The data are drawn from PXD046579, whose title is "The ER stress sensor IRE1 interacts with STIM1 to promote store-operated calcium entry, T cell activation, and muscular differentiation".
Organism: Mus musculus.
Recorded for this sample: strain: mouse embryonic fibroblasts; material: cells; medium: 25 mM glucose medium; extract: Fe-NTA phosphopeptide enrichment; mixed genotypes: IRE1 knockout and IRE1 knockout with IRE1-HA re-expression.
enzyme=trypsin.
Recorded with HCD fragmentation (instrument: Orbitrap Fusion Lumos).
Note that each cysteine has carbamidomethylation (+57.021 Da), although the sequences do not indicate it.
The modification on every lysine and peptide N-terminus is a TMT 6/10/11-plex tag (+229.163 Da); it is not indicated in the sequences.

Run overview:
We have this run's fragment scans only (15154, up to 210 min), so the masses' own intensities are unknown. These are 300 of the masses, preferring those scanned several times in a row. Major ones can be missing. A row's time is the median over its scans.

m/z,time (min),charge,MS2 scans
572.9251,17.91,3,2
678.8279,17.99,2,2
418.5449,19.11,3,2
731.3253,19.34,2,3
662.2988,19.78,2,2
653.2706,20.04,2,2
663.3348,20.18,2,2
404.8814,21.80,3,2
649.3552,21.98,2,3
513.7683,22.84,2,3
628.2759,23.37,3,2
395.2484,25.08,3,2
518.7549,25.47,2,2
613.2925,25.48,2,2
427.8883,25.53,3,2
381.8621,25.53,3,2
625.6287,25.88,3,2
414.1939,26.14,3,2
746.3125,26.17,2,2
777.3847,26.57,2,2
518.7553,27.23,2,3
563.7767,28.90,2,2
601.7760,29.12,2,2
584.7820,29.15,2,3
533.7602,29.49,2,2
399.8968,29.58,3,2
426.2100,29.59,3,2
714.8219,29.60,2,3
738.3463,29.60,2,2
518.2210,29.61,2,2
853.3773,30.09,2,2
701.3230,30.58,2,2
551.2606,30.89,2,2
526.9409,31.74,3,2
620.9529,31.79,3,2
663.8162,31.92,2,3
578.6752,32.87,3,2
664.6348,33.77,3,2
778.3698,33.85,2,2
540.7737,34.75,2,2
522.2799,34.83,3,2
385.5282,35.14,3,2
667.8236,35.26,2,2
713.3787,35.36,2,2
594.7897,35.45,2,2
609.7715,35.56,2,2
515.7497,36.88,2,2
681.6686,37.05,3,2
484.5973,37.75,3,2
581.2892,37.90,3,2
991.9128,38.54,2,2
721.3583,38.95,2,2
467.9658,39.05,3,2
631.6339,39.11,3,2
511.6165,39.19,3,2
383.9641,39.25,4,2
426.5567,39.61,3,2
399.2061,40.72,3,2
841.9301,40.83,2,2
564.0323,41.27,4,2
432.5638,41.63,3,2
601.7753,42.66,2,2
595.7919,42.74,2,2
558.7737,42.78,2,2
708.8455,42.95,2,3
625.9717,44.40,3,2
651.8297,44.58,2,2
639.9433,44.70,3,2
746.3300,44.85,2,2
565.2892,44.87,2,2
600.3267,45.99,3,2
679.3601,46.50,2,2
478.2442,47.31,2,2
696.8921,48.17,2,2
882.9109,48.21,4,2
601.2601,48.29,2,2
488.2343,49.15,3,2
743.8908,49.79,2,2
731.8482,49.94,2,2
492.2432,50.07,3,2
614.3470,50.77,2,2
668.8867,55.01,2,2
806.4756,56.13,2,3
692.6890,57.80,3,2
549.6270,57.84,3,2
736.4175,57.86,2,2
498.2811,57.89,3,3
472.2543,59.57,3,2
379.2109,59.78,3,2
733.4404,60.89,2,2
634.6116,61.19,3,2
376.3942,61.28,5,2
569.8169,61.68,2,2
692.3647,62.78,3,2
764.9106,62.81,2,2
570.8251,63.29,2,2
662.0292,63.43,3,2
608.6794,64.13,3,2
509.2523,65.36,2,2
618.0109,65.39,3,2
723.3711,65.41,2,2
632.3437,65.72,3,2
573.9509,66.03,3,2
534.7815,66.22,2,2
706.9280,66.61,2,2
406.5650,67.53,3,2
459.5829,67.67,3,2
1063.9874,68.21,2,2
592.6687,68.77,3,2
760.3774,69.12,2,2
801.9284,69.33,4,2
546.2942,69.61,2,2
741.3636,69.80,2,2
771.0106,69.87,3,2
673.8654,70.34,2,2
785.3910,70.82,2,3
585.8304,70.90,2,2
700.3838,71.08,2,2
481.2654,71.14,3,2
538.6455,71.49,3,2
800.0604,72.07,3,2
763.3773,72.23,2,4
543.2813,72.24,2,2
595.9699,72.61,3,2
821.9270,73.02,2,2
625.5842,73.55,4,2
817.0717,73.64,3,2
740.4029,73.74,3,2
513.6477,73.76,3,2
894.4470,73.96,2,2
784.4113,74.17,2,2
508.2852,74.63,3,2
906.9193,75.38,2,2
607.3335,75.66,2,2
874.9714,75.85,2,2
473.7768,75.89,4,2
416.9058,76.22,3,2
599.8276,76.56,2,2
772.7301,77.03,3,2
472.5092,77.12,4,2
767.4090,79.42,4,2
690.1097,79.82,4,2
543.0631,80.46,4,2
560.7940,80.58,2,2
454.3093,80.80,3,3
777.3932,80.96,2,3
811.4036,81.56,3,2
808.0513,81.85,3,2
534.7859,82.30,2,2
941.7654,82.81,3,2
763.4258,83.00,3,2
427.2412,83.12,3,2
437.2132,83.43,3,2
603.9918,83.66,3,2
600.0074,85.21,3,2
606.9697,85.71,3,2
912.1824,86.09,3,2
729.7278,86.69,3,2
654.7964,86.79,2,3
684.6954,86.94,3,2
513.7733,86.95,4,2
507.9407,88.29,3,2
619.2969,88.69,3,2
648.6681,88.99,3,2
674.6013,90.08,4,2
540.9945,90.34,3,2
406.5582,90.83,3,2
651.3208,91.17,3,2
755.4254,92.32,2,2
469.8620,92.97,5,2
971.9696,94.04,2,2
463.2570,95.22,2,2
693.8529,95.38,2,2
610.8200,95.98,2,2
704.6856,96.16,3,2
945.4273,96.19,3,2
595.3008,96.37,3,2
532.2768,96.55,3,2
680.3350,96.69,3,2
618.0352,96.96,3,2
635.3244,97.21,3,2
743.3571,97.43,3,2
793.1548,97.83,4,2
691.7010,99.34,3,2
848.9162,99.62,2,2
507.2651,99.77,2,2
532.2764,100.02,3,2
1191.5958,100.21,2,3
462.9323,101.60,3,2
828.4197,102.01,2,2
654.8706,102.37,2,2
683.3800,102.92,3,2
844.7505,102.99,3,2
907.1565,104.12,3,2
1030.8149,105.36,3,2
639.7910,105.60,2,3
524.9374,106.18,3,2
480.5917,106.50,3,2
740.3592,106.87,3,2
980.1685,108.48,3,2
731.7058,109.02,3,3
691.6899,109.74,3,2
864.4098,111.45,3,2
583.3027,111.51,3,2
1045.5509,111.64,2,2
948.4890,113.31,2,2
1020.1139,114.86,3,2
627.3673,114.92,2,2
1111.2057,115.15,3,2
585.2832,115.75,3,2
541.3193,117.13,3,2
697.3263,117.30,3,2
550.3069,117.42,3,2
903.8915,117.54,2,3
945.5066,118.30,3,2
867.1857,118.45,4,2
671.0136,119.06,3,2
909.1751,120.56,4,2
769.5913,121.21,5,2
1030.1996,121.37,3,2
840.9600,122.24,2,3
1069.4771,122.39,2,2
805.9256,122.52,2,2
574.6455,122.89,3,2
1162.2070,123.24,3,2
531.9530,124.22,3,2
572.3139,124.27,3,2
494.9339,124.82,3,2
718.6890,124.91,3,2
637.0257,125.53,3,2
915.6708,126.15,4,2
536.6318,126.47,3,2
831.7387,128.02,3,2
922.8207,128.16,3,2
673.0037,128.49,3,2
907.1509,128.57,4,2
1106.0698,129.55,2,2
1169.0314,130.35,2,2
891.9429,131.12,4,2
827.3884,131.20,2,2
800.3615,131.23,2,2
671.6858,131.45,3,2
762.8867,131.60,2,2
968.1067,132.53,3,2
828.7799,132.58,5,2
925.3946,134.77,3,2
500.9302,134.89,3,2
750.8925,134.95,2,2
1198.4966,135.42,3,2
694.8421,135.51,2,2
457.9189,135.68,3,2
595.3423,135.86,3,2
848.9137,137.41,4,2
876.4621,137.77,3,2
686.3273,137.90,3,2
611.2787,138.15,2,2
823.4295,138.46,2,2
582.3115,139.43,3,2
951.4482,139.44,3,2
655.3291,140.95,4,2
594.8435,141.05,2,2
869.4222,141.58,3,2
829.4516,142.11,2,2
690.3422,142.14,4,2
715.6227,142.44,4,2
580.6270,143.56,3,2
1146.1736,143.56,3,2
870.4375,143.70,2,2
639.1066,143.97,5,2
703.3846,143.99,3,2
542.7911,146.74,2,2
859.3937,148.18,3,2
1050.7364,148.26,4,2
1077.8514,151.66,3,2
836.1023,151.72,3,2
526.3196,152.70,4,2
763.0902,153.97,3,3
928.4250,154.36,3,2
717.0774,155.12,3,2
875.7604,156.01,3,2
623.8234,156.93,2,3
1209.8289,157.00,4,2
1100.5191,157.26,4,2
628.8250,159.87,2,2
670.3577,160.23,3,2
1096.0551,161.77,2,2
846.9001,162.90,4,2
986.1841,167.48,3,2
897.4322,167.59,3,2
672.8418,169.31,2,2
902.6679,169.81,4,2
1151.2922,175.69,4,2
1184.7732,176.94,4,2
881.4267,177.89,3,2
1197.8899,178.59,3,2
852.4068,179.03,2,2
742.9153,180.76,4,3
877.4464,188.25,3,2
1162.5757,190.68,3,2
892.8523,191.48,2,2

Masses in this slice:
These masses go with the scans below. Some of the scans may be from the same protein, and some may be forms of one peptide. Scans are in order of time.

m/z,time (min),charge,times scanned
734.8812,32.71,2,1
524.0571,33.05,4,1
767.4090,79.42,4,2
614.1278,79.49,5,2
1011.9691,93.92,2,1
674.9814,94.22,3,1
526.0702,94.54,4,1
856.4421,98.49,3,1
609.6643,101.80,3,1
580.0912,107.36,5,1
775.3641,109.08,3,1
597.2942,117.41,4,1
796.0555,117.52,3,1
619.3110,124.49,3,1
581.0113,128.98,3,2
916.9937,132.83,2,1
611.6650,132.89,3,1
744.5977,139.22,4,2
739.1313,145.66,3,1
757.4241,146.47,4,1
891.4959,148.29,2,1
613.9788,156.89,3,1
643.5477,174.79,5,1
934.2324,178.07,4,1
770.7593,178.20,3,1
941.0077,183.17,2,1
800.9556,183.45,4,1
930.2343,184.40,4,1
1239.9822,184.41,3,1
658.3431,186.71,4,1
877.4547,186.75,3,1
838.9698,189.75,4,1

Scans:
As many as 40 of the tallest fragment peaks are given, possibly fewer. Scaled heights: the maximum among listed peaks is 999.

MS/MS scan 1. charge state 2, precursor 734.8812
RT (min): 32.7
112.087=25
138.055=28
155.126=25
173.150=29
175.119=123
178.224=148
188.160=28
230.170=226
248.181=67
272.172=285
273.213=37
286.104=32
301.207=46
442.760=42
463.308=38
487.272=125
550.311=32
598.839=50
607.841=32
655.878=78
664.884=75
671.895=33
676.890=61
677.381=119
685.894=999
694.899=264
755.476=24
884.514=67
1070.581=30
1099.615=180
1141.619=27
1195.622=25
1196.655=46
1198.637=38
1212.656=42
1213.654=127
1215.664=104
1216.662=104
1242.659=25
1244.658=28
Interpretation: AADEKGS[+79.9663]PR, probability 99%
Protein: Splicing regulatory glutamine/lysine-rich protein 1 (Srek1, Q8BZX4)
Identified fragments: 685.894 is precursor-H3PO4++, 272.172 is y(2), 230.170 is intact tag, 1099.615 is b(7)-H3PO4, 487.272 is b(3), 175.119 is y(1), 884.514 is y(6)-H3PO4, 598.839 is b(8)-H3PO4++, 301.207 is b(1), 1196.655 is b(8)-H3PO4, 442.760 is y(6)-H3PO4++, 273.213 is a(1), 550.311 is b(7)-H3PO4++, 1070.581 is y(8)-H3PO4, 112.087 is immonium R-NH3, 755.476 is y(5)-H3PO4

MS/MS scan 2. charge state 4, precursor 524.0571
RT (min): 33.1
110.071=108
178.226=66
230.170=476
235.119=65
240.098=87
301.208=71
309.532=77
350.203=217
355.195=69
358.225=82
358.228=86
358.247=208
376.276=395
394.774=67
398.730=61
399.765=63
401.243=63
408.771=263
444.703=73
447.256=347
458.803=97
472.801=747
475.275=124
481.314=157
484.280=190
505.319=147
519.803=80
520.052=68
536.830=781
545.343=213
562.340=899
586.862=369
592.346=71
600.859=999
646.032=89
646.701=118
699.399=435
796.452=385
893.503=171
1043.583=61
Interpretation: QKTQQQPPHGEK, probability 99%
Protein: Valine--tRNA ligase (Vars1, Q9Z1Q9)
Identified fragments: 600.859 is b(6)++, 562.340 is y(3), 536.830 is b(5)++, 472.801 is b(4)++, 230.170 is intact tag, 699.399 is y(4), 376.276 is y(1), 796.452 is y(5), 447.256 is y(6)++, 408.771 is b(3)++, 350.203 is y(4)++, 358.247 is b(2)++, 893.503 is y(6), 505.319 is y(2), 110.071 is immonium H, 358.228 is b(1), 519.803 is precursor-NH3++++, 592.346 is b(6)-NH3++, 520.052 is precursor-NH3++++ iso1, 235.119 is internal-PH, 399.765 is b(3)-H2O++, 398.730 is y(5)++

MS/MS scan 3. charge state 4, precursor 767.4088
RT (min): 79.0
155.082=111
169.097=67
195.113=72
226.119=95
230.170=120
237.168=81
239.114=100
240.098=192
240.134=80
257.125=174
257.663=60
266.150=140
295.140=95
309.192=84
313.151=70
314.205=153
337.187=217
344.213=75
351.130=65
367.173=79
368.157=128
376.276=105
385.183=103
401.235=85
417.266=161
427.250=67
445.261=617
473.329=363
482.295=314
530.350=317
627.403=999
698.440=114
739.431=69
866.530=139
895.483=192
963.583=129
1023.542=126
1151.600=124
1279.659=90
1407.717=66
Interpretation: GGTPPQQQQQQQQQPGASPPAAPGPK, probability 99%
Protein: Glutaminase kidney isoform, mitochondrial (Gls, D3Z7P3)
Identified fragments: 627.403 is y(4), 445.261 is b(3), 473.329 is y(2), 530.350 is y(3), 482.295 is y(8)++, 337.187 is internal-PPAA, 895.483 is b(7), 257.125 is internal-QQ, 417.266 is a(3), 314.205 is y(4)++, 266.150 is internal-PPA, 866.530 is y(7), 963.583 is y(8), 1023.542 is b(8), 1151.600 is b(9), 230.170 is intact tag, 698.440 is y(5), 155.082 is internal-PG, 376.276 is y(1), 385.183 is internal-QQQ, 226.119 is internal-PQ, 1279.659 is b(10), 237.168 is y(2)++, 240.134 is internal-PAA, 344.213 is b(2), 195.113 is internal-PP, 313.151 is internal-PGAS, 169.097 is internal-PA, 427.250 is b(3)-H2O, 1407.717 is b(11)

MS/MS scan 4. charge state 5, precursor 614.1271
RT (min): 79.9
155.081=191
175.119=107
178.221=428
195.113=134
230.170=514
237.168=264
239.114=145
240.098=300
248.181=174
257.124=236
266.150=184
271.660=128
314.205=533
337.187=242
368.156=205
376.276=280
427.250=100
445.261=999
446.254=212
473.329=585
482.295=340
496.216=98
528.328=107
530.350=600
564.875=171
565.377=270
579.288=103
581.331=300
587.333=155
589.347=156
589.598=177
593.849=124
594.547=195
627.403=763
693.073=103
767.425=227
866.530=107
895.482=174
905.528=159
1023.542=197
Same neutral mass as scan 3, at another charge. The peaks in common include that scan's y(1), y(2), y(2)++, y(3), y(4), y(4)++, y(7) and y(8)++.
Interpretation: GGTPPQQQQQQQQQPGASPPAAPGPK, probability 90%
Protein: Glutaminase kidney isoform, mitochondrial (Gls, D3Z7P3)
Identified fragments: 445.261 is b(3), 627.403 is y(4), 530.350 is y(3), 473.329 is y(2), 314.205 is y(4)++, 230.170 is intact tag, 482.295 is y(8)++, 581.331 is y(11)-NH3++, 376.276 is y(1), 237.168 is y(2)++, 337.187 is internal-PPAA, 257.124 is internal-QQ, 767.425 is b(6), 1023.542 is b(8), 155.081 is internal-PG, 266.150 is internal-PPA, 895.482 is b(7), 195.113 is internal-PP, 866.530 is y(7), 579.288 is internal-PPQQQ, 427.250 is b(3)-H2O

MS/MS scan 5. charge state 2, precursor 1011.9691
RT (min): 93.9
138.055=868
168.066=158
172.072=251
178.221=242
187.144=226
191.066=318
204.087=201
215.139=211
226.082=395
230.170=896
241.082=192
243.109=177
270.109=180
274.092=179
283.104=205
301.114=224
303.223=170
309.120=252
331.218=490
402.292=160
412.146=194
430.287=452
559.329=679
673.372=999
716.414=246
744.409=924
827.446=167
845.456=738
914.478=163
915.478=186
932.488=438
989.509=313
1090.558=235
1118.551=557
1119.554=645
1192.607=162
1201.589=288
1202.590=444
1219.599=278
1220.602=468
Interpretation: TVENATSGETLEENGAGD, probability 99%
Protein: Proliferation-associated protein 2G4 (Pa2g4, P50580)
Identified fragments: 673.372 is b(4), 744.409 is b(5), 230.170 is intact tag, 845.456 is b(6), 559.329 is b(3), 1119.554 is b(9) iso1, 1118.551 is b(9), 331.218 is b(1), 430.287 is b(2), 932.488 is b(7), 191.066 is y(2), 989.509 is b(8), 1201.589 is b(10)-H2O, 1219.599 is b(10), 172.072 is internal-NG, 716.414 is a(5), 1090.558 is a(9), 187.144 is internal-TL-CO, 301.114 is y(4)-H2O, 215.139 is internal-TL, 915.478 is b(7)-H2O iso1, 243.109 is internal-NGA, 303.223 is a(1), 827.446 is b(6)-H2O, 914.478 is b(7)-H2O, 402.292 is a(2)

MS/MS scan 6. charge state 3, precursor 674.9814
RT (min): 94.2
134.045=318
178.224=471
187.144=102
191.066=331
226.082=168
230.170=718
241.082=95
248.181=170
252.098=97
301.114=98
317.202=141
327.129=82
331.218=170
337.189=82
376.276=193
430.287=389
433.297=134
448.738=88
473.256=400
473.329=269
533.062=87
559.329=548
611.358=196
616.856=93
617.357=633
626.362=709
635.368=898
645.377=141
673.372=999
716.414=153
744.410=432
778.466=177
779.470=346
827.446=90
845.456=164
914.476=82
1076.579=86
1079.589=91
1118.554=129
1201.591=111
The same neutral mass as scan 5, in a different charge state and at about the same time. Shared peaks include that scan's b(1), b(2), b(3), b(4), b(5), b(6), b(9) and y(2).
Interpretation: TVENATSGETLEENGAGD, probability 99%
Protein: Proliferation-associated protein 2G4 (Pa2g4, P50580)
Identified fragments: 673.372 is b(4), 230.170 is intact tag, 559.329 is b(3), 744.410 is b(5), 430.287 is b(2), 191.066 is y(2), 134.045 is y(1), 331.218 is b(1), 845.456 is b(6), 716.414 is a(5), 645.377 is a(4), 1118.554 is b(9), 1201.591 is b(10)-H2O, 301.114 is y(4)-H2O, 827.446 is b(6)-H2O, 914.476 is b(7)-H2O

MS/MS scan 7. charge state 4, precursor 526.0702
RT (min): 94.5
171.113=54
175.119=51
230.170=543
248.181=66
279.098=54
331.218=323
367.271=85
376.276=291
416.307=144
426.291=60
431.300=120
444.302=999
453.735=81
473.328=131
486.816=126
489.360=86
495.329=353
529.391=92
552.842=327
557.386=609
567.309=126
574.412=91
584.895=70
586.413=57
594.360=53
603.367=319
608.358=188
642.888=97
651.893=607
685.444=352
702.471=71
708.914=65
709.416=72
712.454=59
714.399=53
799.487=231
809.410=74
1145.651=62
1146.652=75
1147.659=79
Interpretation: TIIQNPTDQQKK, probability 99%
Protein: Proliferation-associated protein 2G4 (Pa2g4, P50580)
Identified fragments: 444.302 is b(2), 557.386 is b(3), 651.893 is y(7)++, 230.170 is intact tag, 495.329 is y(4)++, 685.444 is b(4), 552.842 is y(5)++, 331.218 is b(1), 603.367 is y(6)++, 376.276 is y(1), 799.487 is b(5), 416.307 is a(2), 486.816 is y(4)-NH3++, 431.300 is y(3)++, 642.888 is y(7)-H2O++, 529.391 is a(3), 367.271 is y(2)++, 709.416 is y(8)++ iso1, 708.914 is y(8)++, 426.291 is b(2)-H2O, 594.360 is y(6)-H2O++

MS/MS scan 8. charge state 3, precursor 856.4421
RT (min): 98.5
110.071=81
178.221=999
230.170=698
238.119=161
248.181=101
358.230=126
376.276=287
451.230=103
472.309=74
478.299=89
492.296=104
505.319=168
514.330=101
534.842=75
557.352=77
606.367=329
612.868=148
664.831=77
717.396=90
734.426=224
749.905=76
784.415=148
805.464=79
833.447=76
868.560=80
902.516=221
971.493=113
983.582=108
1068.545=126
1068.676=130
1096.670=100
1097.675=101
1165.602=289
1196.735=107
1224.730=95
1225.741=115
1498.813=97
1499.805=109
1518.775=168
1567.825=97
Interpretation: QRPLTASLQCNS[+79.9663]PAQTEK, probability 99%
Protein: CGG triplet repeat-binding protein 1 (Cggbp1, Q8BHG9)
Identified fragments: 230.170 is intact tag, 606.367 is y(3), 376.276 is y(1), 734.426 is y(4), 902.516 is y(6), 505.319 is y(2), 612.868 is b(9)++, 784.415 is b(12)-H3PO4++, 1068.676 is a(8), 358.230 is b(1), 1225.741 is b(9) iso1, 1499.805 is b(11) iso1, 983.582 is b(7), 1196.735 is a(9), 492.296 is b(7)++, 514.330 is b(2), 1097.675 is b(8) iso1, 1096.670 is b(8), 1567.825 is b(12)-H3PO4, 1498.813 is b(11), 1224.730 is b(9), 717.396 is y(4)-NH3, 805.464 is y(5), 749.905 is b(11)++

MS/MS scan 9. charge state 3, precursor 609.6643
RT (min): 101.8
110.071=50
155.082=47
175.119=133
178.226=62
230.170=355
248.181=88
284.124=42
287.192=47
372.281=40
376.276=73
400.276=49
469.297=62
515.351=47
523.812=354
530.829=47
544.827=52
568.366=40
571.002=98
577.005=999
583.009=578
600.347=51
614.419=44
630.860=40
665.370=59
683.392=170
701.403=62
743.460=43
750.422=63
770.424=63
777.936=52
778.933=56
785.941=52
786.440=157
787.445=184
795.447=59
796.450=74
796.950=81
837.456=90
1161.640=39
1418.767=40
Interpretation: GLS[+79.9663]VDSAQEVKR, probability 99%
Protein: Transformation/transcription domain-associated protein (Trrap, Q80YV3)
Identified fragments: 577.005 is precursor-H3PO4+++, 230.170 is intact tag, 523.812 is y(7)++, 683.392 is b(5)-H3PO4, 175.119 is y(1), 770.424 is b(6)-H3PO4, 469.297 is b(3)-H3PO4, 665.370 is y(10)-H3PO4++, 400.276 is b(2), 287.192 is b(1), 515.351 is y(2)-NH3, 614.419 is y(3)-NH3, 743.460 is y(4)-NH3, 568.366 is b(4)-H3PO4, 630.860 is y(9)++, 372.281 is a(2), 1161.640 is y(8)

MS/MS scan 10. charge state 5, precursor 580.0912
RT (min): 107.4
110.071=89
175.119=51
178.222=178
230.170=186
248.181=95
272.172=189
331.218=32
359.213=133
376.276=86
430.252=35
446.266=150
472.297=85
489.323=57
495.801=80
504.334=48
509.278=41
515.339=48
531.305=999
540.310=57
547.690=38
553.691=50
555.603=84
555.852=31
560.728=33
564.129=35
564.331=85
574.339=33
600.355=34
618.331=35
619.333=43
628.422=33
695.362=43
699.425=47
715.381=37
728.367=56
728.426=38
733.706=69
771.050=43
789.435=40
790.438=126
Interpretation: EIQN[+0.9840]GT[+79.9663]LRESDSEHVPRDFK, probability 80%; or something else, probability 20%
Protein: Kinectin (Ktn1, Q61595), if the peptide is right
Identified fragments: 230.170 is intact tag, 446.266 is y(5)++, 359.213 is b(1), 110.071 is immonium H, 376.276 is y(1), 472.297 is b(2), 564.331 is y(7)++, 495.801 is y(6)++, 728.367 is b(11)-H3PO4++, 715.381 is b(4), 600.355 is b(3), 331.218 is a(1)

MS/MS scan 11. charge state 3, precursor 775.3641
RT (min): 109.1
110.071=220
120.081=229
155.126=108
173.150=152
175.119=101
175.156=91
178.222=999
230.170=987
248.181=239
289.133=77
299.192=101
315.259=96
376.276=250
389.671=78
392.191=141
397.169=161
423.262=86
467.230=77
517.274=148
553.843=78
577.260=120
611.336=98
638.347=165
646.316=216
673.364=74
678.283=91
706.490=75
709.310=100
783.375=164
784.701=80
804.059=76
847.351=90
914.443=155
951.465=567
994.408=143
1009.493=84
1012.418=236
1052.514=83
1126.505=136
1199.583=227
Interpretation: S[+79.9663]PTNSSEIFTPAHEENVR, probability 99%
Protein: Mapk-regulated corepressor-interacting protein 1 (Mcrip1, Q3UGS4)
Identified fragments: 230.170 is intact tag, 951.465 is y(8), 1012.418 is b(7), 120.081 is immonium F, 1199.583 is y(10), 110.071 is immonium H, 646.316 is y(5), 783.375 is y(6), 397.169 is b(1), 914.443 is b(7)-H3PO4, 517.274 is y(4), 994.408 is b(7)-H2O, 392.191 is y(6)++, 577.260 is b(3)-H2O, 175.119 is y(1), 709.310 is b(4), 611.336 is b(4)-H3PO4, 678.283 is internal-PAHEEN, 1052.514 is y(9), 467.230 is y(8)-H2O++

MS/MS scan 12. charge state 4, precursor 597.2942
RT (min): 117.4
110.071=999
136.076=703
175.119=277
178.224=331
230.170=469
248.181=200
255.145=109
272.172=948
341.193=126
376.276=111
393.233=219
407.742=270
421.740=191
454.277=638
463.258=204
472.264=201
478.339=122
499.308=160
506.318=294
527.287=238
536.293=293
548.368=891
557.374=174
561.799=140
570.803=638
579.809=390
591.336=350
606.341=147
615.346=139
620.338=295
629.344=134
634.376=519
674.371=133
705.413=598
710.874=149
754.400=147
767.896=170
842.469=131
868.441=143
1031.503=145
Interpretation: YLQAHTQSVYNYHLS[+79.9663]PR, probability 99%
Protein: ETS domain-containing transcription factor ERF (Erf, P70459)
Identified fragments: 110.071 is immonium H, 272.172 is y(2), 136.076 is immonium Y, 570.803 is b(8)-H2O++, 454.277 is y(4)-H3PO4, 705.413 is b(4), 634.376 is b(3), 230.170 is intact tag, 579.809 is b(8)++, 591.336 is y(5)-H3PO4, 620.338 is b(9)-H2O++, 506.318 is b(2), 536.293 is b(7)++, 175.119 is y(1), 527.287 is b(7)-H2O++, 393.233 is b(1), 463.258 is b(6)-H2O++, 472.264 is b(6)++, 421.740 is b(5)++, 767.896 is b(11)++, 710.874 is b(10)++, 754.400 is y(6)-H3PO4, 1031.503 is y(8)-H3PO4, 868.441 is y(7)-H3PO4, 629.344 is b(9)++, 842.469 is b(5), 341.193 is y(3)-H3PO4, 255.145 is y(2)-NH3

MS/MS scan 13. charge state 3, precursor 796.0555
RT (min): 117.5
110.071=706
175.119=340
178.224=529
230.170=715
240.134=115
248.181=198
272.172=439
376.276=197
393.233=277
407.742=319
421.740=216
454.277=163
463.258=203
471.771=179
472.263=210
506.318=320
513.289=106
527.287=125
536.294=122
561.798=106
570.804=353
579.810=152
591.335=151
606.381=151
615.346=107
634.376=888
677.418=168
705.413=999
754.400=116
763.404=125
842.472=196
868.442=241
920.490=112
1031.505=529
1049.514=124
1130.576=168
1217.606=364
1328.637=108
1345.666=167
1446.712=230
The same neutral mass as scan 12, at another charge and at about the same time. The peaks in common include scan 12's b(4), b(5), b(5)++, b(6)++, b(7)++, b(8)++, y(1) and y(2).
Interpretation: YLQAHTQSVYNYHLS[+79.9663]PR, probability 99%
Protein: ETS domain-containing transcription factor ERF (Erf, P70459)
Identified fragments: 705.413 is b(4), 634.376 is b(3), 230.170 is intact tag, 110.071 is immonium H, 1031.505 is y(8)-H3PO4, 272.172 is y(2), 1217.606 is y(10)-H3PO4, 570.804 is b(8)-H2O++, 175.119 is y(1), 506.318 is b(2), 393.233 is b(1), 868.442 is y(7)-H3PO4, 1446.712 is y(12)-H3PO4, 421.740 is b(5)++, 472.263 is b(6)++, 463.258 is b(6)-H2O++, 842.472 is b(5), 677.418 is a(4), 1130.576 is y(9)-H3PO4, 1345.666 is y(11)-H3PO4, 454.277 is y(4)-H3PO4, 579.810 is b(8)++, 606.381 is a(3), 591.335 is y(5)-H3PO4, 763.404 is precursor-H3PO4+++, 527.287 is b(7)-H2O++, 536.294 is b(7)++, 754.400 is y(6)-H3PO4

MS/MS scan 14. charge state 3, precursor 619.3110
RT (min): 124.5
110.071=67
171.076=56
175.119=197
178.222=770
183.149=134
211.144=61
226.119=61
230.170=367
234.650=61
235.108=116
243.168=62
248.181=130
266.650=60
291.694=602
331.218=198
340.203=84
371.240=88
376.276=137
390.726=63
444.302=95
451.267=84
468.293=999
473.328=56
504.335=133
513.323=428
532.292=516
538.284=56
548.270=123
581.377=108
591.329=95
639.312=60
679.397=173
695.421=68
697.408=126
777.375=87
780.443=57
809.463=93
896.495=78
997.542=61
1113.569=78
Interpretation: TIS[+79.9663]PSTSNNIPLM[+15.9949]R, probability 98%
Protein: Serine/threonine-protein kinase D1 (Prkd1, Q62101) (or a close relative)
Identified fragments: 468.293 is y(4)-CH4SO, 532.292 is y(4), 513.323 is b(3)-H3PO4, 230.170 is intact tag, 331.218 is b(1), 175.119 is y(1), 697.408 is b(5)-H3PO4, 581.377 is y(5)-CH4SO, 444.302 is b(2), 809.463 is y(7)-CH4SO, 371.240 is y(3)-CH4SO, 777.375 is b(5)-H2O, 896.495 is y(8)-CH4SO, 1113.569 is b(9)-H3PO4, 695.421 is y(6)-CH4SO, 234.650 is y(4)-CH4SO++, 997.542 is y(9)-CH4SO, 266.650 is y(4)++

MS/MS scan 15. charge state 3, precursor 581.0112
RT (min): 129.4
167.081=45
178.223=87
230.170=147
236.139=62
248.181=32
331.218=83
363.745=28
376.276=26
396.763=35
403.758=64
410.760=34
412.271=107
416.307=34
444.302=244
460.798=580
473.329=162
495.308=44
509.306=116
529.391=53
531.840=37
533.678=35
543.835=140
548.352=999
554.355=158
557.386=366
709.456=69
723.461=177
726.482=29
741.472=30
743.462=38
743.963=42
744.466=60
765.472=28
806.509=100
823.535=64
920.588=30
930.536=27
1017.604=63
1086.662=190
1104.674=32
Interpretation: TLIPS[+79.9663]PPPRPK, probability 99%
Protein: ADP-ribosylation factor-binding protein GGA3 (Gga3, Q8BMI3)
Identified fragments: 548.352 is precursor-H3PO4+++, 460.798 is y(6)++, 557.386 is b(3), 444.302 is b(2), 1086.662 is y(8)-H3PO4, 723.461 is b(5)-H3PO4, 473.329 is y(2), 230.170 is intact tag, 543.835 is y(8)-H3PO4++, 412.271 is y(5)++, 806.509 is y(5)-NH3, 331.218 is b(1), 709.456 is y(4)-NH3, 403.758 is y(5)-NH3++, 823.535 is y(5), 529.391 is a(3), 495.308 is y(7)-H3PO4++, 416.307 is a(2), 920.588 is y(6), 726.482 is y(4), 363.745 is y(4)++, 376.276 is y(1)

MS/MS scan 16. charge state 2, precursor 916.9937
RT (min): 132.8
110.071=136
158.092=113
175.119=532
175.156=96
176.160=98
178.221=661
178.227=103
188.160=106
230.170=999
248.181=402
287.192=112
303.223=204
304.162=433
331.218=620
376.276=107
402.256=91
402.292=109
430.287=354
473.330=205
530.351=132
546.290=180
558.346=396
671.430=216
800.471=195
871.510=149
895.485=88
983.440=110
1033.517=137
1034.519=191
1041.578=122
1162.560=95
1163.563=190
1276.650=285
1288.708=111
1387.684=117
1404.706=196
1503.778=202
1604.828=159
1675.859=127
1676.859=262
Interpretation: TVQIEASTVEIEER, probability 99%
Protein: Septin-2 (Septin2, P42208)
Identified fragments: 230.170 is intact tag, 331.218 is b(1), 175.119 is y(1), 304.162 is y(2), 558.346 is b(3), 430.287 is b(2), 671.430 is b(4), 303.223 is a(1), 800.471 is b(5), 546.290 is y(4), 871.510 is b(6), 1033.517 is y(9), 530.351 is a(3), 1041.578 is b(8)-H2O, 158.092 is y(1)-NH3, 402.292 is a(2), 1162.560 is y(10)

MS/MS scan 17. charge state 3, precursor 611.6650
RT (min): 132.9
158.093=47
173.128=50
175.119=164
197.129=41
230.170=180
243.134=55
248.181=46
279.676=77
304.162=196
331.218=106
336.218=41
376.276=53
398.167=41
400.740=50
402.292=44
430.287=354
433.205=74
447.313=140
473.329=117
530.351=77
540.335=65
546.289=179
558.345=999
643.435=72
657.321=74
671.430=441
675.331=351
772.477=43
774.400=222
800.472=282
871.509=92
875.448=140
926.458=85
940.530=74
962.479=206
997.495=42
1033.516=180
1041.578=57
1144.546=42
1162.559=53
The same neutral mass as scan 16, in a different charge state and at about the same time. Shared peaks include that scan's b(4), b(5), b(6), y(1), y(2), y(4), y(9) and y(10).
Interpretation: TVQIEASTVEIEER, probability 99%
Protein: Septin-2 (Septin2, P42208)
Identified fragments: 558.345 is b(3), 671.430 is b(4), 430.287 is b(2), 675.331 is y(5), 800.472 is b(5), 774.400 is y(6), 962.479 is y(8), 304.162 is y(2), 1033.516 is y(9), 230.170 is intact tag, 546.289 is y(4), 175.119 is y(1), 875.448 is y(7), 331.218 is b(1), 871.509 is b(6), 530.351 is a(3), 433.205 is y(3), 940.530 is b(7)-H2O, 657.321 is y(5)-H2O, 643.435 is a(4), 540.335 is b(3)-H2O, 1041.578 is b(8)-H2O, 243.134 is internal-IE, 1162.559 is y(10), 158.093 is y(1)-NH3, 402.292 is a(2), 772.477 is a(5), 1144.546 is y(10)-H2O

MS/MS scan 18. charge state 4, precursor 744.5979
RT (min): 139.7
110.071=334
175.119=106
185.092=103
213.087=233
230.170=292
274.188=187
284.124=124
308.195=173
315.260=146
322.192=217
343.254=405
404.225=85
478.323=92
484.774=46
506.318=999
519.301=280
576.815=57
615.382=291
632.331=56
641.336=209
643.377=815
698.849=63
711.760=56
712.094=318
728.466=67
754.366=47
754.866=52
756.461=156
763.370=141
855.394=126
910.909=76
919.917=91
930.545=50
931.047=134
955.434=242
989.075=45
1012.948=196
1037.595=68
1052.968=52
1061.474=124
Interpretation: IYHLPDAES[+79.9663]DEDEDFKEQTR, probability 99%
Protein: Septin-2 (Septin2, P42208)
Identified fragments: 506.318 is b(2), 643.377 is b(3), 343.254 is b(1), 110.071 is immonium H, 230.170 is intact tag, 615.382 is a(3), 519.301 is y(6)++, 955.434 is y(14)-H3PO4++, 213.087 is internal-PD, 322.192 is b(3)++, 641.336 is y(8)++, 1012.948 is y(15)-H3PO4++, 756.461 is b(4), 315.260 is a(1), 763.370 is y(10)++, 855.394 is y(12)-H3PO4++, 1061.474 is y(16)-H3PO4++, 284.124 is internal-PDA, 175.119 is y(1), 185.092 is internal-PD-CO, 478.323 is a(2), 919.917 is y(13)-H3PO4++, 404.225 is y(3), 1037.595 is y(6), 728.466 is a(4), 698.849 is y(9)++, 576.815 is y(7)++, 632.331 is y(8)-H2O++, 754.866 is y(10)-H2O++ iso1, 754.366 is y(10)-H2O++, 484.774 is b(6)++

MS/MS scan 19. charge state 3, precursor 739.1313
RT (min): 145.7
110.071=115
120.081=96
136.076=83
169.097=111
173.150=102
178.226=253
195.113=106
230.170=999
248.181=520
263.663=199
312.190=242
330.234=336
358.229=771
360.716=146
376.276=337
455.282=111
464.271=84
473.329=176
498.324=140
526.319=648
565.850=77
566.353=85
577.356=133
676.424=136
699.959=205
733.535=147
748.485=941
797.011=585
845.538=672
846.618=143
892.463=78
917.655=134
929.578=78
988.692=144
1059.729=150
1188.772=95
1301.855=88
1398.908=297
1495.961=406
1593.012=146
Interpretation: QPAPPPPLEAAALKK, probability 99%
Protein: Kinectin (Ktn1, Q61595)
Identified fragments: 230.170 is intact tag, 748.485 is y(10)++, 358.229 is b(1), 845.538 is y(12)++, 526.319 is b(3), 797.011 is y(11)++, 1495.961 is y(10), 376.276 is y(1), 330.234 is a(1), 1398.908 is y(9), 699.959 is y(9)++, 1059.729 is y(6), 733.535 is y(2), 1593.012 is y(11), 988.692 is y(5), 846.618 is y(3), 498.324 is a(3), 917.655 is y(4), 455.282 is b(2), 169.097 is internal-PA, 195.113 is internal-PP, 1188.772 is y(7), 1301.855 is y(8), 929.578 is y(14)++

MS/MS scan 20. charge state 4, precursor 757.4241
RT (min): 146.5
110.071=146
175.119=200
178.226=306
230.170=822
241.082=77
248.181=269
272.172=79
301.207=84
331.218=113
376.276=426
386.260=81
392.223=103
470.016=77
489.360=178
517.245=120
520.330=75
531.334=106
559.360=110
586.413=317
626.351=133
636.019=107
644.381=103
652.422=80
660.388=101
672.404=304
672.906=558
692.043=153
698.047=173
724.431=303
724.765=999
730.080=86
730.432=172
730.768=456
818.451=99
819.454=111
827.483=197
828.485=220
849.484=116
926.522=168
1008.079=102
Interpretation: APPAPPKPEPGEAPGVAQCMPLK, probability 90%
Protein: ETS domain-containing transcription factor ERF (Erf, P70459)
Identified fragments: 230.170 is intact tag, 376.276 is y(1), 586.413 is y(3), 672.404 is b(9)++, 489.360 is y(2), 926.522 is b(15)++, 849.484 is b(13)++, 559.360 is b(7)++, 301.207 is b(1)

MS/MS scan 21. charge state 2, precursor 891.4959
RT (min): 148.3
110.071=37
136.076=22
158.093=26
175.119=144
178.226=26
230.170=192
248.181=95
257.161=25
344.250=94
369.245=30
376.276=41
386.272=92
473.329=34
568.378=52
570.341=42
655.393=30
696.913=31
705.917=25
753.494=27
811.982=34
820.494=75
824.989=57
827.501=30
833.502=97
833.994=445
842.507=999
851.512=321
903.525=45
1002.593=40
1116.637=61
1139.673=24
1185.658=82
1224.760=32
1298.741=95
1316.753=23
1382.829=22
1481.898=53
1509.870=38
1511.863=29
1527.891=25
Interpretation: RLS[+79.9663]NVSLTGLGTVR, probability 99%
Protein: Serine/threonine-protein kinase D1 (Prkd1, Q62101)
Identified fragments: 842.507 is precursor-H3PO4++, 230.170 is intact tag, 175.119 is y(1), 1298.741 is y(13)-H3PO4, 386.272 is b(1), 1185.658 is y(12)-H3PO4, 1116.637 is y(11), 568.378 is b(3)-H3PO4, 903.525 is y(9), 570.341 is b(9)-H3PO4++, 1002.593 is y(10), 655.393 is b(11)-H3PO4++, 158.093 is y(1)-NH3, 257.161 is y(2)-NH3, 705.917 is b(12)-H3PO4++, 1139.673 is b(9)-H3PO4

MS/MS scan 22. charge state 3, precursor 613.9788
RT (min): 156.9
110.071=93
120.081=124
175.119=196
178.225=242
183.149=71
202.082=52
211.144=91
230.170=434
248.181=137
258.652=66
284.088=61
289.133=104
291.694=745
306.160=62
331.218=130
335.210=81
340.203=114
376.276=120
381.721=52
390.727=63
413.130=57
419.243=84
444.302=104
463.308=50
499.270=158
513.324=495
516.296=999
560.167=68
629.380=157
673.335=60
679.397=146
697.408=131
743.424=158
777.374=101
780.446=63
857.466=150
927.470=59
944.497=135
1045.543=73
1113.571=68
Against scan 14, this peptide measures about 16.00 Da lighter. Shared peaks include that scan's b(1), b(2) and y(1). Shifted by that mass, divided by the ion's charge: that scan's y(4) to 516.296, y(4)++ to 258.652.
Interpretation: TIS[+79.9663]PSTSNNIPLMR, probability 98%
Protein: Serine/threonine-protein kinase D1 (Prkd1, Q62101) (or a close relative)
Identified fragments: 516.296 is y(4), 513.324 is b(3)-H3PO4, 230.170 is intact tag, 175.119 is y(1), 499.270 is y(4)-NH3, 743.424 is y(6), 629.380 is y(5), 857.466 is y(7), 944.497 is y(8), 697.408 is b(5)-H3PO4, 331.218 is b(1), 444.302 is b(2), 289.133 is y(2)-NH3, 777.374 is b(5)-H2O, 211.144 is internal-IP, 419.243 is y(3), 1045.543 is y(9), 183.149 is internal-IP-CO, 1113.571 is b(9)-H3PO4, 258.652 is y(4)++, 306.160 is y(2), 927.470 is y(8)-NH3, 202.082 is internal-SN

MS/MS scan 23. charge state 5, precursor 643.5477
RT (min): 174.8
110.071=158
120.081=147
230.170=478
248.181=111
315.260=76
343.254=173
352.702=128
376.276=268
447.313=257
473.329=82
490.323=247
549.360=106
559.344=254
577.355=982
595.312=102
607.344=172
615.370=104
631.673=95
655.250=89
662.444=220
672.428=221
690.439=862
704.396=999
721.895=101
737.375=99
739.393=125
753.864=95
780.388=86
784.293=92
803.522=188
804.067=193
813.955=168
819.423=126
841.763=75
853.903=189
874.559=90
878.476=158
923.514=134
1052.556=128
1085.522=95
Interpretation: IFSIIAEGEMHEAIKHEDPCAK isolated at M+1, probability 90%
Protein: Importin-5 (Ipo5, Q8BKC5)
Identified fragments: 704.396 is y(4), 577.355 is b(3), 690.439 is b(4), 230.170 is intact tag, 376.276 is y(1), 447.313 is y(2), 559.344 is b(3)-H2O, 490.323 is b(2), 672.428 is b(4)-H2O, 662.444 is a(4), 804.067 is y(17)+++, 803.522 is b(5), 343.254 is b(1), 607.344 is y(3), 813.955 is y(10)++, 878.476 is y(11)++, 110.071 is immonium H, 120.081 is immonium F, 352.702 is y(4)++, 819.423 is y(5), 739.393 is internal-KHED, 549.360 is a(3), 721.895 is y(8)++, 737.375 is y(15)+++, 1085.522 is y(7), 631.673 is y(12)+++, 874.559 is b(6), 780.388 is y(16)+++, 315.260 is a(1), 841.763 is y(18)+++

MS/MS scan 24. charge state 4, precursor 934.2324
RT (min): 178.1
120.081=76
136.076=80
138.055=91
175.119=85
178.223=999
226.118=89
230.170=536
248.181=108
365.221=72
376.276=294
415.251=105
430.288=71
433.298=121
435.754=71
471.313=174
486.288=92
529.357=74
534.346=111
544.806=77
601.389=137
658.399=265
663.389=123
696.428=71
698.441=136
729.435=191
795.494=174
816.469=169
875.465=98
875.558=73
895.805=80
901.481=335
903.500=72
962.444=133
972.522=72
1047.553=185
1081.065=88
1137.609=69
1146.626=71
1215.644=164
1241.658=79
Interpretation: SLVEASSSGVSVLSLCEKGDAM[+15.9949]IM[+15.9949]EETGK, probability 90%
Protein: Proliferation-associated protein 2G4 (Pa2g4, P50580)
Identified fragments: 230.170 is intact tag, 376.276 is y(1), 658.399 is b(4), 729.435 is b(5), 1047.553 is b(9), 816.469 is b(6), 1215.644 is b(11)-H2O, 663.389 is y(4), 433.298 is y(2), 534.346 is y(3), 875.465 is y(6)-CH4SO, 529.357 is b(3), 972.522 is b(8)-H2O, 903.500 is b(7), 1146.626 is b(10), 430.288 is b(2)

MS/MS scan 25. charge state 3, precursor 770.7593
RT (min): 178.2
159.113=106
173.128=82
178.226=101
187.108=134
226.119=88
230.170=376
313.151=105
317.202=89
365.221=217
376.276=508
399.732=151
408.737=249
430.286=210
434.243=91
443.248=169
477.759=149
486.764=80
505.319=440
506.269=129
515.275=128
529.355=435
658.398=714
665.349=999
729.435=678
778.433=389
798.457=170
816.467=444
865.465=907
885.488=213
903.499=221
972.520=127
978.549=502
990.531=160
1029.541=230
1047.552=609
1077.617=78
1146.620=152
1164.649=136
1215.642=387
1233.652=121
Compared with scan 24, this peptide measures about 1423.64 Da lighter. Shared peaks include that scan's b(3), b(4), b(5), b(6), b(7), b(9), b(10) and y(1).
Interpretation: SLVEASSSGVSVLSLCEK, probability 99%
Protein: Proliferation-associated protein 2G4 (Pa2g4, P50580)
Identified fragments: 665.349 is y(3), 865.465 is y(5), 658.398 is b(4), 729.435 is b(5), 1047.552 is b(9), 376.276 is y(1), 978.549 is y(6), 816.467 is b(6), 505.319 is y(2), 529.355 is b(3), 778.433 is y(4), 1215.642 is b(11)-H2O, 230.170 is intact tag, 1029.541 is b(9)-H2O, 903.499 is b(7), 885.488 is b(7)-H2O, 430.286 is b(2), 798.457 is b(6)-H2O, 990.531 is b(8), 1146.620 is b(10), 1164.649 is y(8), 187.108 is internal-VS, 972.520 is b(8)-H2O, 1233.652 is b(11), 159.113 is internal-VS-CO, 317.202 is b(1), 1077.617 is y(7)

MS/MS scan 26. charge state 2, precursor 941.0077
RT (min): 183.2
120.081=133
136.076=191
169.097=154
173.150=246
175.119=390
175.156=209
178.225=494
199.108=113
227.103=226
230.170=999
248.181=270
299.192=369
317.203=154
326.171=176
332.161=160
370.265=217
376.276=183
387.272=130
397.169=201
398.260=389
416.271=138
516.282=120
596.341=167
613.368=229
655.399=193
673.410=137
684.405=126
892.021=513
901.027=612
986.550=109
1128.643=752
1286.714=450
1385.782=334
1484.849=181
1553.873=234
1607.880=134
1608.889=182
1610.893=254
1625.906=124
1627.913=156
Interpretation: S[+79.9663]VVGTPAYLAPEVLR, probability 99%
Protein: Serine/threonine-protein kinase D1 (Prkd1, Q62101) (or a close relative)
Identified fragments: 230.170 is intact tag, 1128.643 is y(10), 892.021 is precursor-H3PO4++, 1286.714 is y(12), 175.119 is y(1), 398.260 is b(2)-H3PO4, 1385.782 is y(13), 613.368 is y(5), 227.103 is internal-PE, 397.169 is b(1), 655.399 is b(5)-H3PO4, 136.076 is immonium Y, 1484.849 is y(14), 326.171 is internal-PEV, 596.341 is y(5)-NH3, 332.161 is internal-PAY, 169.097 is internal-PA, 387.272 is y(3), 684.405 is y(6), 516.282 is internal-PAYLA, 199.108 is internal-TP, 986.550 is b(8)-H3PO4

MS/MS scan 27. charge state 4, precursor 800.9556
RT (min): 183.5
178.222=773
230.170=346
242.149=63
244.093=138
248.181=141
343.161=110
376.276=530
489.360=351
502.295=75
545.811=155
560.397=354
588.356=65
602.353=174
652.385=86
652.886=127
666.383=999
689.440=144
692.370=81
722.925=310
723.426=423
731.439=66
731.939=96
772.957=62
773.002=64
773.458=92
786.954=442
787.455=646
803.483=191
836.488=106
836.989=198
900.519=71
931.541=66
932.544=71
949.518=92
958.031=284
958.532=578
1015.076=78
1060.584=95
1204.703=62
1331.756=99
Interpretation: ASKEESLQIQVQDILEQNEALK, probability 99%
Protein: Kinectin (Ktn1, Q61595)
Identified fragments: 666.383 is b(8)++, 787.455 is b(10)++ iso1, 958.532 is b(13)++ iso1, 376.276 is y(1), 786.954 is b(10)++, 723.426 is b(9)++ iso1, 560.397 is y(3), 489.360 is y(2), 230.170 is intact tag, 722.925 is b(9)++, 958.031 is b(13)++, 836.989 is b(11)++ iso1, 803.483 is y(5), 602.353 is b(7)++, 545.811 is b(6)++, 689.440 is y(4), 244.093 is internal-QD, 343.161 is internal-VQD, 836.488 is b(11)++, 1331.756 is b(8), 1060.584 is y(7), 949.518 is b(13)-NH3++, 502.295 is b(5)++, 900.519 is b(12)++, 932.544 is y(6) iso1, 931.541 is y(6), 242.149 is internal-LQ

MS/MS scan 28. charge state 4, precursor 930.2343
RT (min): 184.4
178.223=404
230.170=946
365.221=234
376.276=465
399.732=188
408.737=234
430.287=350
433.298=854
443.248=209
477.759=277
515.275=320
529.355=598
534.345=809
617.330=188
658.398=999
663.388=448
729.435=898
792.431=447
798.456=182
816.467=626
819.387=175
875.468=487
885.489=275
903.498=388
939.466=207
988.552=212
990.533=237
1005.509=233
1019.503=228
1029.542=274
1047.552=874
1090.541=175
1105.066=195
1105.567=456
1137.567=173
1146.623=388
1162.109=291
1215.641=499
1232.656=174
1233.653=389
Compared with scan 24, the neutral mass is about 15.99 Da lighter. Shared peaks include that scan's b(6), b(7), b(9), b(10), y(1), y(2), y(3) and y(4).
Interpretation: SLVEASSSGVSVLSLCEKGDAMIM[+15.9949]EETGK, probability 95%; or SLVEASSSGVSVLSLCEKGDAM[+15.9949]IMEETGK, probability 5%
Same sequence; the site is what is uncertain.
Protein: Proliferation-associated protein 2G4 (Pa2g4, P50580)
Identified fragments, taking the likeliest candidate: 658.398 is b(4), 230.170 is intact tag, 729.435 is b(5), 1047.552 is b(9), 433.298 is y(2), 534.345 is y(3), 816.467 is b(6), 529.355 is b(3), 1215.641 is b(11)-H2O, 875.468 is y(6)-CH4SO, 376.276 is y(1), 663.388 is y(4), 792.431 is y(5), 1233.653 is b(11), 903.498 is b(7), 1146.623 is b(10), 430.287 is b(2), 885.489 is b(7)-H2O, 1029.542 is b(9)-H2O, 990.533 is b(8), 988.552 is y(7)-CH4SO, 939.466 is y(6), 798.456 is b(6)-H2O, 1232.656 is b(20)++

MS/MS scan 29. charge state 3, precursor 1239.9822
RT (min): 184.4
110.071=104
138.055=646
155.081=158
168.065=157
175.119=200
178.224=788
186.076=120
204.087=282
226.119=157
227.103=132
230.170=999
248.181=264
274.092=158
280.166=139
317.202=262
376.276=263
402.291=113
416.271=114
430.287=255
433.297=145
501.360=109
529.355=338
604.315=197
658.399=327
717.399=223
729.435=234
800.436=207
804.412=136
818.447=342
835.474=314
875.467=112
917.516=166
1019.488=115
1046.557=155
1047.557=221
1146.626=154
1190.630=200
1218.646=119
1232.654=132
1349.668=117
The same neutral mass as scan 28, in a different charge state and at about the same time. Recurring here: that scan's b(3), b(4), b(5), b(9), b(10), b(20)++, y(1) and y(2).
Interpretation: SLVEASSSGVSVLSLCEKGDAMIM[+15.9949]EETGK, probability 55%; or SLVEASSSGVSVLSLCEKGDAM[+15.9949]IMEETGK, probability 30%
Same sequence; the site is what is uncertain.
Protein: Proliferation-associated protein 2G4 (Pa2g4, P50580)
Identified fragments, taking the likeliest candidate: 230.170 is intact tag, 529.355 is b(3), 658.399 is b(4), 376.276 is y(1), 317.202 is b(1), 430.287 is b(2), 729.435 is b(5), 1047.557 is b(9), 1190.630 is y(9)-CH4SO, 1146.626 is b(10), 433.297 is y(2), 1232.654 is b(20)++, 1218.646 is precursor-CH4SO+++, 416.271 is y(2)-NH3, 402.291 is a(2), 875.467 is y(6)-CH4SO, 501.360 is a(3)

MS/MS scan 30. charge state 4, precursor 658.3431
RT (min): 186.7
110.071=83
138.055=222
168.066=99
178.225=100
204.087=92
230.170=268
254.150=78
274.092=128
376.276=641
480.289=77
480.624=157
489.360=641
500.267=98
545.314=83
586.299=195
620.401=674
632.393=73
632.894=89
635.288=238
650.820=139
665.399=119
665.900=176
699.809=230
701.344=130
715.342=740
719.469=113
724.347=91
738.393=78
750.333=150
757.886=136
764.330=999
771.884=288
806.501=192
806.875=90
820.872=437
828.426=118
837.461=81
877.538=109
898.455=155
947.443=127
Interpretation: S[+79.9663]NSGRELTDEEILASVMIK, probability 70%; or SNS[+79.9663]GRELTDEEILASVMIK, probability 20%; or SNSGRELT[+79.9663]DEEILASVMIK, probability 5%
Same sequence; the site is what is uncertain.
Protein: WD repeat-containing protein 44 (Wdr44, Q6NVE8)
Identified fragments, taking the likeliest candidate: 764.330 is b(11)++, 715.342 is b(11)-H3PO4++, 620.401 is y(3), 376.276 is y(1), 489.360 is y(2), 820.872 is b(12)++, 771.884 is b(12)-H3PO4++, 230.170 is intact tag, 635.288 is b(9)++, 699.809 is b(10)++, 586.299 is b(9)-H3PO4++, 806.501 is y(5), 650.820 is b(10)-H3PO4++, 947.443 is b(15)-H2O++, 828.426 is b(13)-H3PO4++, 719.469 is y(4), 877.538 is y(6), 500.267 is b(3)-H3PO4, 837.461 is y(13)-NH3++

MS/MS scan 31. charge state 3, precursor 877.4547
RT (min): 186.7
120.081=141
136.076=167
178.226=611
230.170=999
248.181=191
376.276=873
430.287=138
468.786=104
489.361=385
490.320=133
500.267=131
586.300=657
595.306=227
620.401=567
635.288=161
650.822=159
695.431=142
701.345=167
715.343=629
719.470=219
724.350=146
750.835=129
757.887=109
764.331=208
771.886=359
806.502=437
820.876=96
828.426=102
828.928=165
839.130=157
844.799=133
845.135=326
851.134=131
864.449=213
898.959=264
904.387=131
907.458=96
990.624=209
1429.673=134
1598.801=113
Interpretation: SNS[+79.9663]GRELTDEEILASVMIK, probability 45%; or S[+79.9663]NSGRELTDEEILASVMIK, probability 40%; or SNSGRELT[+79.9663]DEEILASVMIK, probability 15%
Same sequence; the site is what is uncertain.
Protein: WD repeat-containing protein 44 (Wdr44, Q6NVE8)
Identified fragments, taking the likeliest candidate: 230.170 is intact tag, 376.276 is y(1), 586.300 is b(9)-H3PO4++, 715.343 is b(11)-H3PO4++, 620.401 is y(3), 806.502 is y(5), 489.361 is y(2), 771.886 is b(12)-H3PO4++, 845.135 is precursor-H3PO4+++ iso1, 719.470 is y(4), 990.624 is y(7), 764.331 is b(11)++, 828.928 is b(13)-H3PO4++ iso1, 635.288 is b(9)++, 650.822 is b(10)-H3PO4++, 1429.673 is b(11)-H3PO4, 844.799 is precursor-H3PO4+++, 500.267 is b(3)-H3PO4, 828.426 is b(13)-H3PO4++, 820.876 is b(12)++, 907.458 is b(15)-H3PO4++

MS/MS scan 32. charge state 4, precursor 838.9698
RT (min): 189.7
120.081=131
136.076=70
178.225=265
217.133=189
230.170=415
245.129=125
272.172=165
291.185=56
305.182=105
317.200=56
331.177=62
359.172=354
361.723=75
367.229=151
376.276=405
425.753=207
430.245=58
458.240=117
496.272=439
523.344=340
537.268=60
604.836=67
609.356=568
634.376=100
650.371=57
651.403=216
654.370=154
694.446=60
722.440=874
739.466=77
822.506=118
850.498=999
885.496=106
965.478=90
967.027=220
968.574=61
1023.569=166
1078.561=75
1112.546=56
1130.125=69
Interpretation: HELLQPFNVLYEKEGEFVAQFK, probability 99%
Protein: Proliferation-associated protein 2G4 (Pa2g4, P50580)
Identified fragments: 850.498 is b(5), 722.440 is b(4), 609.356 is b(3), 496.272 is b(2), 230.170 is intact tag, 376.276 is y(1), 359.172 is internal-PFN, 523.344 is y(2), 967.027 is y(12)++, 651.403 is y(3), 425.753 is b(5)++, 217.133 is internal-PF-CO, 1023.569 is y(13)++, 654.370 is b(9)++, 367.229 is b(1), 120.081 is immonium F, 245.129 is internal-PF, 822.506 is a(5), 458.240 is internal-PFNV, 885.496 is y(11)++, 305.182 is b(3)++, 634.376 is y(3)-NH3, 361.723 is b(4)++, 136.076 is immonium Y, 1130.125 is y(15)++, 604.836 is b(8)++, 968.574 is y(6), 694.446 is a(4), 650.371 is internal-YEK

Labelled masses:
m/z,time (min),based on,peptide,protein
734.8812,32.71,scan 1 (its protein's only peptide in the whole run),AADEKGS[+79.9663]PR,Srek1 (rests on one peptide)
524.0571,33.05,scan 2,QKTQQQPPHGEK,Vars1
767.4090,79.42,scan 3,GGTPPQQQQQQQQQPGASPPAAPGPK,Gls
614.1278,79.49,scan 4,GGTPPQQQQQQQQQPGASPPAAPGPK,Gls
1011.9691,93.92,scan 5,TVENATSGETLEENGAGD,Pa2g4
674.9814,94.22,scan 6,TVENATSGETLEENGAGD,Pa2g4
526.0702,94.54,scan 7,TIIQNPTDQQKK,Pa2g4
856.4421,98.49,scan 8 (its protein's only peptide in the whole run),QRPLTASLQCNS[+79.9663]PAQTEK,Cggbp1 (rests on one peptide)
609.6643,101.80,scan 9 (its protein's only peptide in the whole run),GLS[+79.9663]VDSAQEVKR,Trrap (rests on one peptide)
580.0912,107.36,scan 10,EIQN[+0.9840]GT[+79.9663]LRESDSEHVPRDFK (uncertain),"Ktn1, if the peptide is right"
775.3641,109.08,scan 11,S[+79.9663]PTNSSEIFTPAHEENVR,Mcrip1
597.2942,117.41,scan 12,YLQAHTQSVYNYHLS[+79.9663]PR,Erf
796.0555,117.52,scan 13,YLQAHTQSVYNYHLS[+79.9663]PR,Erf
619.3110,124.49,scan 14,TIS[+79.9663]PSTSNNIPLM[+15.9949]R,Prkd1 (or a close relative)
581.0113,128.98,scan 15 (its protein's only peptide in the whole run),TLIPS[+79.9663]PPPRPK,Gga3 (rests on one peptide)
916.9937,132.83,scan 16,TVQIEASTVEIEER,Septin2
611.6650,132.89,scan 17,TVQIEASTVEIEER,Septin2
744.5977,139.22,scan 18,IYHLPDAES[+79.9663]DEDEDFKEQTR,Septin2
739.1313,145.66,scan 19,QPAPPPPLEAAALKK,Ktn1
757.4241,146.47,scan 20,APPAPPKPEPGEAPGVAQCMPLK,Erf
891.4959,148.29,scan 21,RLS[+79.9663]NVSLTGLGTVR,Prkd1
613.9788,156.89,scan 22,TIS[+79.9663]PSTSNNIPLMR,Prkd1 (or a close relative)
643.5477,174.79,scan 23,IFSIIAEGEMHEAIKHEDPCAK isolated at M+1,Ipo5
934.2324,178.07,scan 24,SLVEASSSGVSVLSLCEKGDAM[+15.9949]IM[+15.9949]EETGK,Pa2g4
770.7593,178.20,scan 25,SLVEASSSGVSVLSLCEK,Pa2g4
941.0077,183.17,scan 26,S[+79.9663]VVGTPAYLAPEVLR,Prkd1 (or a close relative)
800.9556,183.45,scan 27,ASKEESLQIQVQDILEQNEALK,Ktn1
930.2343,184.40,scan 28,SLVEASSSGVSVLSLCEKGDAMIM[+15.9949]EETGK (site uncertain),Pa2g4
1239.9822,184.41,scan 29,SLVEASSSGVSVLSLCEKGDAMIM[+15.9949]EETGK (site uncertain),Pa2g4
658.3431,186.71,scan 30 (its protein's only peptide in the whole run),S[+79.9663]NSGRELTDEEILASVMIK (site uncertain),Wdr44 (rests on one peptide)
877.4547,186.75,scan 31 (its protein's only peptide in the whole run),SNS[+79.9663]GRELTDEEILASVMIK (site uncertain),Wdr44 (rests on one peptide)
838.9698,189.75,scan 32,HELLQPFNVLYEKEGEFVAQFK,Pa2g4

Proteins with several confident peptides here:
- Scans 5, 6, 7, 24, 25, 28, 29 and 32: 5 peptides of Proliferation-associated protein 2G4 (Pa2g4, P50580). These scans cover residues 34-62, 200-211, 299-320 and 377-394 of its 394 residues.
- Scans 12, 13 and 20: 2 peptides of ETS domain-containing transcription factor ERF (Erf, P70459). These scans cover residues 313-329 and 461-483 of its 551 residues.
- Scans 14, 21, 22 and 26: 3 peptides of Serine/threonine-protein kinase D1 (Prkd1, Q62101). These scans cover residues 201-214, 401-414 and 748-762 of its 918 residues. 2 of the peptides could also come from a close relative.
- Scans 16, 17 and 18: 2 peptides of Septin-2 (Septin2, P42208). These scans cover residues 78-91 and 210-229 of its 361 residues.
- Scans 19 and 27: 2 peptides of Kinectin (Ktn1, Q61595). These scans cover residues 151-165 and 564-585 of its 1327 residues. Scan 10 may belong here too.